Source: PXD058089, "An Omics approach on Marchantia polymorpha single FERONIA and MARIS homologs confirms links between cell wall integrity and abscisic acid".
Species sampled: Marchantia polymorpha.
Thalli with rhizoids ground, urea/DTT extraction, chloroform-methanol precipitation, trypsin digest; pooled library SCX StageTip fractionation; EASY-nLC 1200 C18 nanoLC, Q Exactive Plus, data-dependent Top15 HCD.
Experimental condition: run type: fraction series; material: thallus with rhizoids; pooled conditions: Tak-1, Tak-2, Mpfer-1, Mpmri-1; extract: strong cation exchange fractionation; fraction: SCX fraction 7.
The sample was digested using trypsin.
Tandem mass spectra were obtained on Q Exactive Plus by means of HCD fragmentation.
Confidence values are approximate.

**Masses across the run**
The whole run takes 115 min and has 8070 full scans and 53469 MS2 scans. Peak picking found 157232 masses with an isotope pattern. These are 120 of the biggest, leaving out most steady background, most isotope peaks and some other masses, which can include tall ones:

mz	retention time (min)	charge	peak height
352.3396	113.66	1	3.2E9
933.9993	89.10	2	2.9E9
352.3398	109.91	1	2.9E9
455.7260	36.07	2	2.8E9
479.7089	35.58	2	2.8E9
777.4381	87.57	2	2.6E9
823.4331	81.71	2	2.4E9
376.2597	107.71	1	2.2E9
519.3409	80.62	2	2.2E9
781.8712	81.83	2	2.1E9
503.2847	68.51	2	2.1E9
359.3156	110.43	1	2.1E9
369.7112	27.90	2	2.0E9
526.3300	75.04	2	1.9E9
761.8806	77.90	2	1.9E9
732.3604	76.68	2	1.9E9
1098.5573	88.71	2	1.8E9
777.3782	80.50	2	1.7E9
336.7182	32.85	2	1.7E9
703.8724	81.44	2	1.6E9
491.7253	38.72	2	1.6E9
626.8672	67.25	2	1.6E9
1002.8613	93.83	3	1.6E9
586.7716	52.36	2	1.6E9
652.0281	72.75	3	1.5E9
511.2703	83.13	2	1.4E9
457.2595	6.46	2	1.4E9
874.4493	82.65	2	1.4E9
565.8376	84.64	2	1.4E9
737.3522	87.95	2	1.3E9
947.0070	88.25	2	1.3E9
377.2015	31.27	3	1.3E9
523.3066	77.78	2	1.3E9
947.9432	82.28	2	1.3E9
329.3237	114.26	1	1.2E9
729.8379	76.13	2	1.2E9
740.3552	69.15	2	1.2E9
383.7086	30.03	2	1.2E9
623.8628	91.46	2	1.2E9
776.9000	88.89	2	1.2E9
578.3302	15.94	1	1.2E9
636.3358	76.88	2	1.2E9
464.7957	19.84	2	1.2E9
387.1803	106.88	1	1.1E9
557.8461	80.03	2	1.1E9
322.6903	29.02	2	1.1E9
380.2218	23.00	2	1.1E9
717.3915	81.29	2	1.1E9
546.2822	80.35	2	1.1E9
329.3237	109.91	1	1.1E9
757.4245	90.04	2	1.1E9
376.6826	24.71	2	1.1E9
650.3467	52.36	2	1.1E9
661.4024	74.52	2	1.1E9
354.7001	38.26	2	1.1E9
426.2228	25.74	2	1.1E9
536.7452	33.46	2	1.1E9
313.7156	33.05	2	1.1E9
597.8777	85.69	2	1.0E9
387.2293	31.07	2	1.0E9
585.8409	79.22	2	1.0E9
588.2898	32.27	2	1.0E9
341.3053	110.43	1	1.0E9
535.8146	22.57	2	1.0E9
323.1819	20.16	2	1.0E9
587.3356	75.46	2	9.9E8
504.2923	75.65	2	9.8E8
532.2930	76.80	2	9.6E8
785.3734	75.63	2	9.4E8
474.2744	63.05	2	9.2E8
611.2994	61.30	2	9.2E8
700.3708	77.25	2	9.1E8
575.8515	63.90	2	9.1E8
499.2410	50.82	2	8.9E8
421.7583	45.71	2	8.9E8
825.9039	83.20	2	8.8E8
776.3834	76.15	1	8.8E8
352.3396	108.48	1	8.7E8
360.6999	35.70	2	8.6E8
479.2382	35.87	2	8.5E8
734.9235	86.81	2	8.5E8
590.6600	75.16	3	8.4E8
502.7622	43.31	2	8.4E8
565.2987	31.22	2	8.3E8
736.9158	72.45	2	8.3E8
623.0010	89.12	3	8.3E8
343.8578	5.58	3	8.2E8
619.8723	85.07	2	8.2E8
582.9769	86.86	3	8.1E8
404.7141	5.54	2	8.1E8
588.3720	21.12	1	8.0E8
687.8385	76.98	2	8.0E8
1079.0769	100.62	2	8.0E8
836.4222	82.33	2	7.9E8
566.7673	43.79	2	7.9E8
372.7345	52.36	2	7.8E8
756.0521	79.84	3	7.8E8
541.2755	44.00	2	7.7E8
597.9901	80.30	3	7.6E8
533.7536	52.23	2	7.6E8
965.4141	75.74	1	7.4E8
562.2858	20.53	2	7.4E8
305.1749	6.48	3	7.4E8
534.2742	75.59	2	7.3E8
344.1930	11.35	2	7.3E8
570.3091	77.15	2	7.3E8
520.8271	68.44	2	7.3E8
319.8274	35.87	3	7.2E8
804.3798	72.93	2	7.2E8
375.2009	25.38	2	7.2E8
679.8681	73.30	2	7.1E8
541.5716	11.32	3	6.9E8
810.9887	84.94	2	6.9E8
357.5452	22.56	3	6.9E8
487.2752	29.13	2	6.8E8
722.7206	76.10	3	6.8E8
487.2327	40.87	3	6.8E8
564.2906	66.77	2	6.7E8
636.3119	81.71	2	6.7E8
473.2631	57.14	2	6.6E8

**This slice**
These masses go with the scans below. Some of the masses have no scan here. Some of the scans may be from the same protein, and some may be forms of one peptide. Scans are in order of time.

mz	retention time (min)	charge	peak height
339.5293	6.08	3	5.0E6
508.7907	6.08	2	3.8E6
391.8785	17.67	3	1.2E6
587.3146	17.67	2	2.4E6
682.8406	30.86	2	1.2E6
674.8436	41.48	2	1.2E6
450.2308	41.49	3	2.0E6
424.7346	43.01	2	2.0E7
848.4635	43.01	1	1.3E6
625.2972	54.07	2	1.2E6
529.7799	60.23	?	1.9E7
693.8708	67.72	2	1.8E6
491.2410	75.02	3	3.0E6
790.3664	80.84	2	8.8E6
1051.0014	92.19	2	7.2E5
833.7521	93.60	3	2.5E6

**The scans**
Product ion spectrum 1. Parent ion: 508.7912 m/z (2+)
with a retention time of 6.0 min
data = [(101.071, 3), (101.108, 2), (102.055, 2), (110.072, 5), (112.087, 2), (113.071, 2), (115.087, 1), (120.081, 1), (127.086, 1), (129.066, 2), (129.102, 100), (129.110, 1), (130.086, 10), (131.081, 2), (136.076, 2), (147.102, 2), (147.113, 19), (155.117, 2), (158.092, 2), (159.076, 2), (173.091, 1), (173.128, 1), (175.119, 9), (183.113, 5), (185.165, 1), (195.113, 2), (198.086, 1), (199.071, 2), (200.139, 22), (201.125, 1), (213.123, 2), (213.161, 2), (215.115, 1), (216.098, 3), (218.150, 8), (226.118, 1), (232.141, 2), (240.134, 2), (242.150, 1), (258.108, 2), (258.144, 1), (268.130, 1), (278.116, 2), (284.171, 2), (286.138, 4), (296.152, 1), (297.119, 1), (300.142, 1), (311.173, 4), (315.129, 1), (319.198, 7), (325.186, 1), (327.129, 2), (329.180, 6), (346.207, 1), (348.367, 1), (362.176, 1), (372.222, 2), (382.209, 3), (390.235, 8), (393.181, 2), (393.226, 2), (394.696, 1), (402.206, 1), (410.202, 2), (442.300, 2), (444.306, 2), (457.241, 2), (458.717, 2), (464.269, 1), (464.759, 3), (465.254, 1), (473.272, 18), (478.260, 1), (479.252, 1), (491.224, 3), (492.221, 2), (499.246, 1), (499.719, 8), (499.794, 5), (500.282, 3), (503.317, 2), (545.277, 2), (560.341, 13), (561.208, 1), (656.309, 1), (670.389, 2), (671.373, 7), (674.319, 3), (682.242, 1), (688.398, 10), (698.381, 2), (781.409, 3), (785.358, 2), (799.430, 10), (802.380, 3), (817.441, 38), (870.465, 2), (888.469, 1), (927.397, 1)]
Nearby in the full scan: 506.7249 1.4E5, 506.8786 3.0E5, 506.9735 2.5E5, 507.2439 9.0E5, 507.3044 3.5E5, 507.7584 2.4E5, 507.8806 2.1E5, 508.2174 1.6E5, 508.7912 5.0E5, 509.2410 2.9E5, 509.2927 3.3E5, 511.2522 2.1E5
Proposed peptide: AKEQGIATAK
Est. probability: 0.99
Also possible: nothing close
Protein: tRNA (guanine(9)-N(1))-methyltransferase (AXG93_1962s1330, A0A176WGK1)
Interpreted peaks: 147.11 (y1); 218.15 (y2); 319.20 (y3); 390.24 (y4); 503.32 (y5); 560.34 (y6); 688.40 (y7); 817.44 (y8); 473.27 (y9++); 200.14 (b2); 329.18 (b3); 457.24 (b4); 698.38 (b7); 799.43 (b8); 870.47 (b9); 129.10 (y1-H2O); 130.09 (y1-NH3); 201.13 (y2-NH3); 372.22 (y4-H2O); 670.39 (y7-H2O); 671.37 (y7-NH3); 464.27 (y9-H2O++); 464.76 (y9-NH3++); 183.11 (b2-NH3); 311.17 (b3-H2O); 500.28 (prec-NH3++); 173.09 (internal AT); 240.13 (internal KE-H2O); 242.15 (internal GIA); 258.11 (internal EQ); 258.14 (internal KE); 297.12 (internal EQG-H2O); 315.13 (internal EQG); 101.07 (Q immonium); 101.11 (K immonium); 102.06 (E immonium)

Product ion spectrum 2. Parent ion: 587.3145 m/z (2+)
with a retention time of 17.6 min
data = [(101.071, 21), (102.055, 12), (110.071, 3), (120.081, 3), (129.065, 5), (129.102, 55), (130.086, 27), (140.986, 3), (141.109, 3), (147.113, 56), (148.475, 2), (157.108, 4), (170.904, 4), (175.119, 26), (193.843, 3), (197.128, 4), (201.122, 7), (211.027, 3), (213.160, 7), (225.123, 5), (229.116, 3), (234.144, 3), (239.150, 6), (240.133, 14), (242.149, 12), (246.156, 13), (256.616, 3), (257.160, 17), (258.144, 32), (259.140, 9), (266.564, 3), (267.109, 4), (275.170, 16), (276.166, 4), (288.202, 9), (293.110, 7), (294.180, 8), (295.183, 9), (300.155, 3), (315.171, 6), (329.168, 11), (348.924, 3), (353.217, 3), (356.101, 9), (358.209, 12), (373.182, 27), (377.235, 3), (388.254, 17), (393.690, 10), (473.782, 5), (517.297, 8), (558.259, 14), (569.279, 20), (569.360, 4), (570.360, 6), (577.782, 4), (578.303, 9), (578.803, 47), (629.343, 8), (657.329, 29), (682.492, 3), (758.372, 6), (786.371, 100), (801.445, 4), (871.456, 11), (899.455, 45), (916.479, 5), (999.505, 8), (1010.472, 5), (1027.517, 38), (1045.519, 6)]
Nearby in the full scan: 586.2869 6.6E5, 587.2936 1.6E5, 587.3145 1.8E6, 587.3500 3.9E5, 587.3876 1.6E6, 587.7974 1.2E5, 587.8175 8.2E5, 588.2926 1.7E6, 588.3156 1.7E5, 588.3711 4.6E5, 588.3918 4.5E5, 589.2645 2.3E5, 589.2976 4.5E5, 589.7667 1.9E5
Proposed peptide: RTDQGVELQK
Est. probability: 0.99
Also possible: nothing close
Protein: Phenylalanine ammonia-lyase (Mp_4g14210, A0AAF6B9S1)
Interpreted peaks: 147.11 (y1); 275.17 (y2); 388.25 (y3); 517.30 (y4); 801.45 (y7); 916.48 (y8); 373.18 (b3); 558.26 (b5); 657.33 (b6); 329.17 (b6++); 786.37 (b7); 393.69 (b7++); 899.46 (b8); 1027.52 (b9); 129.10 (y1-H2O); 130.09 (y1-NH3); 257.16 (y2-H2O); 258.14 (y2-NH3); 999.51 (y9-H2O); 758.37 (a7); 871.46 (a8); 578.30 (prec-H2O++); 578.80 (prec-NH3++); 201.12 (internal VE-CO); 229.12 (internal VE); 242.15 (internal LQ); 101.07 (Q immonium); 102.06 (E immonium)

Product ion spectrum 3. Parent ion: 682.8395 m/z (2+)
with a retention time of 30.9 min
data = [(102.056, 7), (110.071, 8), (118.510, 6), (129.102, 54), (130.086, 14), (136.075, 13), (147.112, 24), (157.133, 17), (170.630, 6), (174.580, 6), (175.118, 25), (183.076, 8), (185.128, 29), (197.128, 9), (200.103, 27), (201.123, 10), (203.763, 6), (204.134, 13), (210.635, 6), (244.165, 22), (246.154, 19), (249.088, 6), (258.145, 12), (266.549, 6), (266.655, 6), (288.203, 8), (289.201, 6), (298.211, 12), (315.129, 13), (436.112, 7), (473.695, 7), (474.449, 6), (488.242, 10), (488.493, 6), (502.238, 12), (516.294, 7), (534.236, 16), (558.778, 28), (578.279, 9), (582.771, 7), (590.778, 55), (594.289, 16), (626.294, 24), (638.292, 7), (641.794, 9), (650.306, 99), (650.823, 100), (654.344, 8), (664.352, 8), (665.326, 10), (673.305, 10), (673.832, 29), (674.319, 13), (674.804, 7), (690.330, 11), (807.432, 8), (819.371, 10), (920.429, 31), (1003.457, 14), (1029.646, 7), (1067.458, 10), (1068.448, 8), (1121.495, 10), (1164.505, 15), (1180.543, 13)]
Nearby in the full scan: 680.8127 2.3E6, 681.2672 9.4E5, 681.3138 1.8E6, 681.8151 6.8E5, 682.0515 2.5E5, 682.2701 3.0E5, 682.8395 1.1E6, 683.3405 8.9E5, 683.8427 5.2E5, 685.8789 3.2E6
Proposed peptide: LALM[+15.9949]TEEEREK
Est. probability: 0.99
Also possible: nothing close
Protein: tRNA (guanine(9)-N(1))-methyltransferase (AXG93_1962s1330, A0A176WGK1)
Interpreted peaks: 147.11 (y1); 690.33 (y5); 819.37 (y6); 920.43 (y7); 1067.46 (y8); 534.24 (y8++); 1180.54 (y9); 590.78 (y9++); 626.29 (y10++); 185.13 (b2); 298.21 (b3); 129.10 (y1-H2O); 130.09 (y1-NH3); 258.15 (y2-H2O); 673.31 (y5-NH3); 1003.46 (y8-CH4SO); 502.24 (y8-CH4SO++); 558.78 (y9-CH4SO++); 157.13 (a2); 673.83 (prec-H2O++); 674.32 (prec-NH3++); 102.06 (E immonium)

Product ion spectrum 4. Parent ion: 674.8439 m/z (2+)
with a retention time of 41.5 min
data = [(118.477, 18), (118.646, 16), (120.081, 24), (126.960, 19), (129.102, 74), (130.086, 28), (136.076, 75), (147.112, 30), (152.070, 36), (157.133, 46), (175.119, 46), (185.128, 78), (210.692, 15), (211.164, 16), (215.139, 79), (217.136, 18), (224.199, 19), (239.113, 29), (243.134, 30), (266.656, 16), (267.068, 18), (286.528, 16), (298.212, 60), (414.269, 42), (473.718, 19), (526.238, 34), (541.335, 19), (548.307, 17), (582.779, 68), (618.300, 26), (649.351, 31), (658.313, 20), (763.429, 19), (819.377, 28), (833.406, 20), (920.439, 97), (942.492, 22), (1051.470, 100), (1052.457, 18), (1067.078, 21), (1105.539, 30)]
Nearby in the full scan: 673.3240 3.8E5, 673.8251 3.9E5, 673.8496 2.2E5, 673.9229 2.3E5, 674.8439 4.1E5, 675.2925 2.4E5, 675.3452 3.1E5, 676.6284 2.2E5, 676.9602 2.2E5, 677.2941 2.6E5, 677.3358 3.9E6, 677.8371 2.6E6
Compared with scan 3, the neutral mass is about 15.99 Da lighter. Recurring here: scan 3's b2, b3, y1 and y6. Shifted by that mass, divided by the ion's charge: that scan's y8 to 1051.47, y8++ to 526.24, y9++ to 582.78, y10++ to 618.30.
Proposed peptide: LALMTEEEREK
Est. probability: 0.99
Also possible: nothing close
Protein: tRNA (guanine(9)-N(1))-methyltransferase (AXG93_1962s1330, A0A176WGK1)
Interpreted peaks: 147.11 (y1); 819.38 (y6); 1051.47 (y8); 526.24 (y8++); 582.78 (y9++); 618.30 (y10++); 185.13 (b2); 298.21 (b3); 129.10 (y1-H2O); 130.09 (y1-NH3); 157.13 (a2)

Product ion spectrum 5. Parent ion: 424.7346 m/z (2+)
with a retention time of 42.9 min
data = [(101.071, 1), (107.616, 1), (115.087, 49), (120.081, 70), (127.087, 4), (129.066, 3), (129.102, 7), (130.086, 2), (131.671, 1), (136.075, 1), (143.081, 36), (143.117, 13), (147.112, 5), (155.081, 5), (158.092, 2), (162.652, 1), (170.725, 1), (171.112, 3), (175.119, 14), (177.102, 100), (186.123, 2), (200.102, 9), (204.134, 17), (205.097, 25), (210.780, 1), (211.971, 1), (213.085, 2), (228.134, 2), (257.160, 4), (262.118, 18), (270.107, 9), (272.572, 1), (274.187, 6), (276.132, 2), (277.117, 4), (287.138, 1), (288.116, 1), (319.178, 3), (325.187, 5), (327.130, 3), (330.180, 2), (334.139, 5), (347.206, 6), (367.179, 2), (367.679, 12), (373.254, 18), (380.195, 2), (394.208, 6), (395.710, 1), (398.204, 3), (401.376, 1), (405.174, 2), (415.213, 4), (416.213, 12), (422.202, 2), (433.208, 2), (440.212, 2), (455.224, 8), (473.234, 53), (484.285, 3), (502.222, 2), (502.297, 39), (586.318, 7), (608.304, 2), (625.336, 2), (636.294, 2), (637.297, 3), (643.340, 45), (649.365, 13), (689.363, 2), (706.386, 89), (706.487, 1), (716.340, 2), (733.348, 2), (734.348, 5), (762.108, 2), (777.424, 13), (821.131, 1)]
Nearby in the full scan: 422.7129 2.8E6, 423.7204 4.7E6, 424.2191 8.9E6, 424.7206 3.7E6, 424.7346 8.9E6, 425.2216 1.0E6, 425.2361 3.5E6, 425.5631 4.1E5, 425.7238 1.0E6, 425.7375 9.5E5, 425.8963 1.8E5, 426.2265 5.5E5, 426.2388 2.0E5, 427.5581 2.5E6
Proposed peptide: AAGFEVVR
Est. probability: 0.99
Also possible: nothing close
Protein: Methyltransferase (AXG93_3005s1130, A0A176WLD1)
Interpreted peaks: 175.12 (y1); 274.19 (y2); 373.25 (y3); 502.30 (y4); 649.37 (y5); 325.19 (y5++); 706.39 (y6); 777.42 (y7); 143.08 (b2); 200.10 (b3); 158.09 (y1-NH3); 257.16 (y2-NH3); 484.29 (y4-H2O); 689.36 (y6-NH3); 115.09 (a2); 101.07 (internal AG-CO); 129.07 (internal AG); 177.10 (internal GF-CO); 205.10 (internal GF); 276.13 (internal AGF); 277.12 (internal FE); 334.14 (internal GFE); 405.17 (internal AGFE); 433.21 (internal GFEV); 120.08 (F immonium)

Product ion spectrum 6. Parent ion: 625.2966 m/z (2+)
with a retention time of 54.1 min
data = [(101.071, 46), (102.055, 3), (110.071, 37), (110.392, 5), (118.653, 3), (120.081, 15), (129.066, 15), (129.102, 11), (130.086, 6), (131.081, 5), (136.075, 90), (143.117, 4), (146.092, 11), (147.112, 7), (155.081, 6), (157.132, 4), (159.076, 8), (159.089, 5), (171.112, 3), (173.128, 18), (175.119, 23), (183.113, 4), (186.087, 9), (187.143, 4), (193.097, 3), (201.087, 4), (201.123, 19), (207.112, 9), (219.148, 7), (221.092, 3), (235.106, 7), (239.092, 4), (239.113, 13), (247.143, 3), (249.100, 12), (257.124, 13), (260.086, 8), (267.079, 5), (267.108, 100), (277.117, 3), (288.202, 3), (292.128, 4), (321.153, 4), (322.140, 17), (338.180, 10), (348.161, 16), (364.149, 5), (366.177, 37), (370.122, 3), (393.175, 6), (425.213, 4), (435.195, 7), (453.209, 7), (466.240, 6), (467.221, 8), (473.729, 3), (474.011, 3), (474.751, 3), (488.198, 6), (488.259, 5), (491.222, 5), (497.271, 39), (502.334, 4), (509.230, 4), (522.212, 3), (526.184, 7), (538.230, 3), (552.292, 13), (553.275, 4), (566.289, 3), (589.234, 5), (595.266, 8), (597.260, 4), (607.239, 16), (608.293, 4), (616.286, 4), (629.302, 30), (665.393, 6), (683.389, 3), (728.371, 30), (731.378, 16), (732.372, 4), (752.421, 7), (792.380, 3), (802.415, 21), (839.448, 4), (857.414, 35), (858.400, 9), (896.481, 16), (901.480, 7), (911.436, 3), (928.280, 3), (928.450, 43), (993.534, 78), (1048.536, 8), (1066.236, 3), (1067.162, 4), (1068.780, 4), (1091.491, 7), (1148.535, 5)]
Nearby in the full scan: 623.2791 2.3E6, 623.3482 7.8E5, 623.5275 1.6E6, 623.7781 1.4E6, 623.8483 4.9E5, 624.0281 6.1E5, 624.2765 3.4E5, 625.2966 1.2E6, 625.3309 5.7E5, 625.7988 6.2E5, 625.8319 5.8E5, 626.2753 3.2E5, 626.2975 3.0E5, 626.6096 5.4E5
Proposed peptide: TGYAEVYQYR
Est. probability: 0.99
Also possible: nothing close
Protein: Aminotransferase class I/classII large domain-containing protein (Mp_4g11260, A0AAF6B8R3)
Interpreted peaks: 175.12 (y1); 338.18 (y2); 466.24 (y3); 629.30 (y4); 728.37 (y5); 857.41 (y6); 928.45 (y7); 1148.54 (y9); 159.08 (b2); 322.14 (b3); 393.18 (b4); 522.21 (b5); 321.15 (y2-NH3); 131.08 (a2); 616.29 (prec-H2O++); 292.13 (internal GYA); 364.15 (internal YAE); 101.07 (Q immonium); 102.06 (E immonium); 136.08 (Y immonium)

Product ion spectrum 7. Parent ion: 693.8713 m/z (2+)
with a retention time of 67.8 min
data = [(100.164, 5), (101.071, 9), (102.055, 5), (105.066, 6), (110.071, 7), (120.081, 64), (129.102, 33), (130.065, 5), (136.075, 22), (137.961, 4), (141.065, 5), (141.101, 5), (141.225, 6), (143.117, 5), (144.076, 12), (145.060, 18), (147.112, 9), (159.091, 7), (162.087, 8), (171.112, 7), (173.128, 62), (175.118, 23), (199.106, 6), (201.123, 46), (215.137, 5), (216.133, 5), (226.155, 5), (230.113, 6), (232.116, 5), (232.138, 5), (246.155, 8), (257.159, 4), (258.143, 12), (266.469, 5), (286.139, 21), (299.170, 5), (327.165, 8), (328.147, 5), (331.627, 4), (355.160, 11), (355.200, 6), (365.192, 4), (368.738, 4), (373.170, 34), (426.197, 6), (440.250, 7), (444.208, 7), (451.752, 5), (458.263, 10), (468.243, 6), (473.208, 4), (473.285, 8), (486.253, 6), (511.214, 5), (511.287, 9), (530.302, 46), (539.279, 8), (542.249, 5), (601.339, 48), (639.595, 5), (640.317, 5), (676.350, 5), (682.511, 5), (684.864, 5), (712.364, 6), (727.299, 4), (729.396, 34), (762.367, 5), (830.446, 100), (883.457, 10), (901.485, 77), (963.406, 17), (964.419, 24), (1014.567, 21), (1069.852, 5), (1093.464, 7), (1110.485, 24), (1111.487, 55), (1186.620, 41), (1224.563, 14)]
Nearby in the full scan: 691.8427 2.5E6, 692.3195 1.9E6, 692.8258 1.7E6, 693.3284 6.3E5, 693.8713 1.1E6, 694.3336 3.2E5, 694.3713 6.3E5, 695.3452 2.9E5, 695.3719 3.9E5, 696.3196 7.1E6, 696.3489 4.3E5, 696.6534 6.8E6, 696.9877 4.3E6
Proposed peptide: SLGDLATQAGGGIAR
Est. probability: 0.99
Also possible: nothing close
Protein: Methyltransferase (AXG93_3005s1130, A0A176WLD1)
Interpreted peaks: 175.12 (y1); 246.16 (y2); 473.29 (y5); 530.30 (y6); 601.34 (y7); 729.40 (y8); 830.45 (y9); 901.49 (y10); 1014.57 (y11); 1186.62 (y13); 201.12 (b2); 258.14 (b3); 373.17 (b4); 486.25 (b5); 712.36 (y8-NH3); 355.16 (b4-H2O); 468.24 (b5-H2O); 539.28 (b6-H2O); 173.13 (a2); 684.86 (prec-H2O++); 143.12 (internal LG-CO); 171.11 (internal LG); 230.11 (internal TQ); 286.14 (internal LGD); 299.17 (internal GGIA); 101.07 (Q immonium)

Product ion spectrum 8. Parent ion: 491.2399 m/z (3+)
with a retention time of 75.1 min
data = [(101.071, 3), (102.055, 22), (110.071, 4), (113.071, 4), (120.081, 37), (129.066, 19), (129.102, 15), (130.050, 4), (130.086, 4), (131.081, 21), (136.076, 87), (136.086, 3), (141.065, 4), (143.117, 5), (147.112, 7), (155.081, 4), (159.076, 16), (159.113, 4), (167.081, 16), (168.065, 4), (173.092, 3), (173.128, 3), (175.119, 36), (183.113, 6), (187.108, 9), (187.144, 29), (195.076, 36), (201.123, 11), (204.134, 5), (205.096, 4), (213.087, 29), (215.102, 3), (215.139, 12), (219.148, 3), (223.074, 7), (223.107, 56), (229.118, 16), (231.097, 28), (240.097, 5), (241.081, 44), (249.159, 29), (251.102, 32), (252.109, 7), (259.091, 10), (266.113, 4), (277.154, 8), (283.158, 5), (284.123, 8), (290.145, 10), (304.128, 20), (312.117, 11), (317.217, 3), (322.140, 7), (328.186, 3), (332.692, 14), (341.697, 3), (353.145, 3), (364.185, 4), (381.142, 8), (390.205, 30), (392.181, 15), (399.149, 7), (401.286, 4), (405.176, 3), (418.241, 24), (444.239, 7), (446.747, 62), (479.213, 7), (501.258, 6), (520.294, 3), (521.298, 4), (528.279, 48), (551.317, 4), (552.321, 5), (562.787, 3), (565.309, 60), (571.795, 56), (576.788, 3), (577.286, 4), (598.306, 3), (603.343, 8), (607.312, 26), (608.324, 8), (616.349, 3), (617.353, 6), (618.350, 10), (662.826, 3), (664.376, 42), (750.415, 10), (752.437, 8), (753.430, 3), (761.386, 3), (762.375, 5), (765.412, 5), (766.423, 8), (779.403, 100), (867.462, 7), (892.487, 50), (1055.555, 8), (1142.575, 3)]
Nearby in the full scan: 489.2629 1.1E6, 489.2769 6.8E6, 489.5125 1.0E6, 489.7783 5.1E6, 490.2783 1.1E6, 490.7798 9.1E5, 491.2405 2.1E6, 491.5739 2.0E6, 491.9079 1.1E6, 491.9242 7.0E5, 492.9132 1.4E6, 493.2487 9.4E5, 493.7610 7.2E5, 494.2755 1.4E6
Proposed peptide: EEASYLDVFKDR
Est. probability: 0.99
Also possible: nothing close
Protein: tRNA (guanine(9)-N(1))-methyltransferase (AXG93_1962s1330, A0A176WGK1)
Interpreted peaks: 175.12 (y1); 290.15 (y2); 418.24 (y3); 565.31 (y4); 283.16 (y4++); 664.38 (y5); 332.69 (y5++); 779.40 (y6); 390.21 (y6++); 892.49 (y7); 446.75 (y7++); 1055.56 (y8); 528.28 (y8++); 1142.58 (y9); 571.80 (y9++); 607.31 (y10++); 259.09 (b2); 761.39 (y6-H2O); 762.38 (y6-NH3); 562.79 (y9-H2O++); 598.31 (y10-H2O++); 662.83 (y11-H2O++); 241.08 (b2-H2O); 312.12 (b3-H2O); 399.15 (b4-H2O); 102.06 (a1); 231.10 (a2); 131.08 (internal AS-CO); 141.07 (internal AS-H2O); 159.08 (internal AS); 187.11 (internal DV-CO); 201.12 (internal LD-CO); 215.10 (internal DV); 223.11 (internal SY-CO); 229.12 (internal LD); 249.16 (internal YL-CO); 251.10 (internal SY); 277.15 (internal YL); 304.13 (internal ASY-H2O); 322.14 (internal ASY); 328.19 (internal LDV); 364.19 (internal SYL); 392.18 (internal YLD); 479.21 (internal SYLD); 120.08 (F immonium); 136.08 (Y immonium)

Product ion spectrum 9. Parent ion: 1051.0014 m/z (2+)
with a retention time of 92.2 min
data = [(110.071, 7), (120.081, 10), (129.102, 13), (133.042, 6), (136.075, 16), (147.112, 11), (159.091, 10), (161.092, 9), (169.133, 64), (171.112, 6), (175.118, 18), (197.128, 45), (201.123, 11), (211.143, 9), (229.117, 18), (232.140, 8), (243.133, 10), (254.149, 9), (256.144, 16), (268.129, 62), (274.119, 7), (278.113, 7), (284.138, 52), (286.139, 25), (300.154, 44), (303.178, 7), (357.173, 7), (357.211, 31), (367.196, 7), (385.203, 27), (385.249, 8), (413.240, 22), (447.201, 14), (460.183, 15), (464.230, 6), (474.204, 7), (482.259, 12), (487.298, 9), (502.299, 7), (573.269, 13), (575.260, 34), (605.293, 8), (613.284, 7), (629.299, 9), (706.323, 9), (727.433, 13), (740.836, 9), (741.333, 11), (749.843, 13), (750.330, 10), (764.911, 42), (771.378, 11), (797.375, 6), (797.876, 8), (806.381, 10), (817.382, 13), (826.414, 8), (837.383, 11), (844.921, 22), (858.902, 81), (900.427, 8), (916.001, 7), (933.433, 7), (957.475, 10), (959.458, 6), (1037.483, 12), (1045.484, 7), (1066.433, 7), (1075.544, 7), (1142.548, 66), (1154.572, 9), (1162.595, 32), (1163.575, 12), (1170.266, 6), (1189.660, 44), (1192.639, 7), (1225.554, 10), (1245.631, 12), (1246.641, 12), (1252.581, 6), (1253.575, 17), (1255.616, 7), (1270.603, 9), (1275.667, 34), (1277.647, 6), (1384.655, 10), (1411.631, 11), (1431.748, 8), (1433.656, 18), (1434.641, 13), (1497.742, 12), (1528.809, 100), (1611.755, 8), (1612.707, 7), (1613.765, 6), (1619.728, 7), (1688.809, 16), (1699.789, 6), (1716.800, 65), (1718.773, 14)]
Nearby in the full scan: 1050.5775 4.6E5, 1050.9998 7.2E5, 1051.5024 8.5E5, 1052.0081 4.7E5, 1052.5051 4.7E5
Proposed peptide: TSPVPWYQPLDTSHWSLS
Est. probability: 0.99
Also possible: nothing close
Protein: Methyltransferase (AXG93_3005s1130, A0A176WLD1)
Interpreted peaks: 629.30 (y5); 817.38 (y7); 1045.48 (y9); 1142.55 (y10); 1270.60 (y11); 1433.66 (y12); 1619.73 (y13); 1716.80 (y14); 858.90 (y14++); 286.14 (b3); 385.20 (b4); 482.26 (b5); 959.46 (b8); 201.12 (y2-H2O); 1252.58 (y11-H2O); 1253.58 (y11-NH3); 1699.79 (y14-NH3); 268.13 (b3-H2O); 367.20 (b4-H2O); 933.43 (b16-NH3++); 161.09 (a2); 357.21 (a4); 447.20 (internal PWY); 575.26 (internal PWYQ); 771.38 (internal PVPWYQ); 110.07 (H immonium); 136.08 (Y immonium); 159.09 (W immonium)

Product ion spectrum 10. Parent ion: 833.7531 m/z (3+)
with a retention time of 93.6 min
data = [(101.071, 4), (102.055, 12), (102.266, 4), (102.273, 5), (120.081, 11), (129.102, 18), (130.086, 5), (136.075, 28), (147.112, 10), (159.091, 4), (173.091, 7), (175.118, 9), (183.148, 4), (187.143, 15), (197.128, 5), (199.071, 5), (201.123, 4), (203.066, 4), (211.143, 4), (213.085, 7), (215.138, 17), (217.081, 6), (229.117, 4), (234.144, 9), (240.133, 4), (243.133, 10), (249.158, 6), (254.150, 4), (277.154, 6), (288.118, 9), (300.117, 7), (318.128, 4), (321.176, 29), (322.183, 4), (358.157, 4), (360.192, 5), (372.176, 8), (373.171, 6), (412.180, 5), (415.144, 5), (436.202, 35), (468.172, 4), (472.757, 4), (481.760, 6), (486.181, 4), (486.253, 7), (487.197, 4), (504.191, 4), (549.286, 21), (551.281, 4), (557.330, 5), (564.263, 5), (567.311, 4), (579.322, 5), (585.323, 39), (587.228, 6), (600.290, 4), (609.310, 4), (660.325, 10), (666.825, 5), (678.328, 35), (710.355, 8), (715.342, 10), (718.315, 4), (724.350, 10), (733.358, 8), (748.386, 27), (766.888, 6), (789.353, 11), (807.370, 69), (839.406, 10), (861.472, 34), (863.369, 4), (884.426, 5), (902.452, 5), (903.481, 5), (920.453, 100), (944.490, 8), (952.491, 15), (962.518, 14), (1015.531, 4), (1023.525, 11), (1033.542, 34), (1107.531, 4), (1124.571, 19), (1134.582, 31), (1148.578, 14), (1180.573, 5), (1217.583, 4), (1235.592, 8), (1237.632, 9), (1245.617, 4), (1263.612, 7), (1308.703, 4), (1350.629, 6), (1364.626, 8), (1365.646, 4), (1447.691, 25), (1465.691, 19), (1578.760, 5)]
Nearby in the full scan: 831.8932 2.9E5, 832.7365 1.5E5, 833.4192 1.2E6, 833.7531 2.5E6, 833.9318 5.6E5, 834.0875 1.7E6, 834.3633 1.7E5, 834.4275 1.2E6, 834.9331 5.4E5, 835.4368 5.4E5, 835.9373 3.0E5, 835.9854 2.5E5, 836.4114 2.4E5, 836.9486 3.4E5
Proposed peptide: KEDLVYLTADSETILEELDSSK at M+1
Est. probability: 0.99
Also possible: nothing close
Protein: tRNA (guanine(9)-N(1))-methyltransferase (AXG93_1962s1330, A0A176WGK1)
Interpreted peaks: 147.11 (y1); 234.14 (y2); 321.18 (y3); 436.20 (y4); 549.29 (y5); 678.33 (y6); 807.37 (y7); 920.45 (y8); 1134.58 (y10); 1263.61 (y11); 373.17 (b3); 486.25 (b4); 585.32 (b5); 748.39 (b6); 861.47 (b7); 962.52 (b8); 481.76 (b8++); 1033.54 (b9); 1148.58 (b10); 1465.69 (b13); 733.36 (b13++); 129.10 (y1-H2O); 130.09 (y1-NH3); 660.33 (y6-H2O); 789.35 (y7-H2O); 902.45 (y8-H2O); 1245.62 (y11-H2O); 666.83 (y12-H2O++); 240.13 (b2-H2O); 567.31 (b5-H2O); 472.76 (b8-H2O++); 1015.53 (b9-H2O); 609.31 (b11-H2O++); 1447.69 (b13-H2O); 724.35 (b13-H2O++); 557.33 (a5); 173.09 (internal TA); 187.14 (internal LT-CO); 197.13 (internal LT-H2O); 199.07 (internal SE-H2O); 201.12 (internal DL-CO); 203.07 (internal DS); 215.14 (internal LT); 217.08 (internal SE); 229.12 (internal DL); 243.13 (internal LE); 249.16 (internal YL-CO); 277.15 (internal YL); 288.12 (internal TAD); 300.12 (internal SET-H2O); 318.13 (internal SET); 358.16 (internal EDL); 372.18 (internal LEE); 102.06 (E immonium); 136.08 (Y immonium)

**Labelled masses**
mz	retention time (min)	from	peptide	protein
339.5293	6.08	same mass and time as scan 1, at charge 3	AKEQGIATAK	tRNA (guanine(9)-N(1))-methyltransferase (A0A176WGK1)
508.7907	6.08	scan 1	AKEQGIATAK	tRNA (guanine(9)-N(1))-methyltransferase (A0A176WGK1)
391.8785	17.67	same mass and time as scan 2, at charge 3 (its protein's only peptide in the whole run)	RTDQGVELQK	Phenylalanine ammonia-lyase (A0AAF6B9S1) (rests on one peptide)
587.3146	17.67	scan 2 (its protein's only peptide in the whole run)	RTDQGVELQK	Phenylalanine ammonia-lyase (A0AAF6B9S1) (rests on one peptide)
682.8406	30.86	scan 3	LALM[+15.9949]TEEEREK	tRNA (guanine(9)-N(1))-methyltransferase (A0A176WGK1)
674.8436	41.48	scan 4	LALMTEEEREK	tRNA (guanine(9)-N(1))-methyltransferase (A0A176WGK1)
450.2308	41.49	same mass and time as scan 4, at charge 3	LALMTEEEREK	tRNA (guanine(9)-N(1))-methyltransferase (A0A176WGK1)
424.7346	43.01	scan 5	AAGFEVVR	Methyltransferase (A0A176WLD1)
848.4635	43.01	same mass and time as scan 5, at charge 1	AAGFEVVR	Methyltransferase (A0A176WLD1)
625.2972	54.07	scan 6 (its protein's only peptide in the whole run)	TGYAEVYQYR	Aminotransferase class I/classII large domain-containing protein (A0AAF6B8R3) (rests on one peptide)
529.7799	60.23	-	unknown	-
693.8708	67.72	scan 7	SLGDLATQAGGGIAR	Methyltransferase (A0A176WLD1)
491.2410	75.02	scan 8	EEASYLDVFKDR	tRNA (guanine(9)-N(1))-methyltransferase (A0A176WGK1)
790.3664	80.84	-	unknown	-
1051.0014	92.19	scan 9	TSPVPWYQPLDTSHWSLS	Methyltransferase (A0A176WLD1)
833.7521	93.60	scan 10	KEDLVYLTADSETILEELDSSK at M+1	tRNA (guanine(9)-N(1))-methyltransferase (A0A176WGK1)

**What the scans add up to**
- Scans 1, 3, 4, 8 and 10: 4 peptides of tRNA (guanine(9)-N(1))-methyltransferase (AXG93_1962s1330, A0A176WGK1). These scans cover residues 149-159, 257-290 and 311-320 of its 383 residues.
- Scans 5, 7 and 9: 3 peptides of Methyltransferase (AXG93_3005s1130, A0A176WLD1). These scans cover residues 2-16, 244-251 and 258-275 of its 340 residues.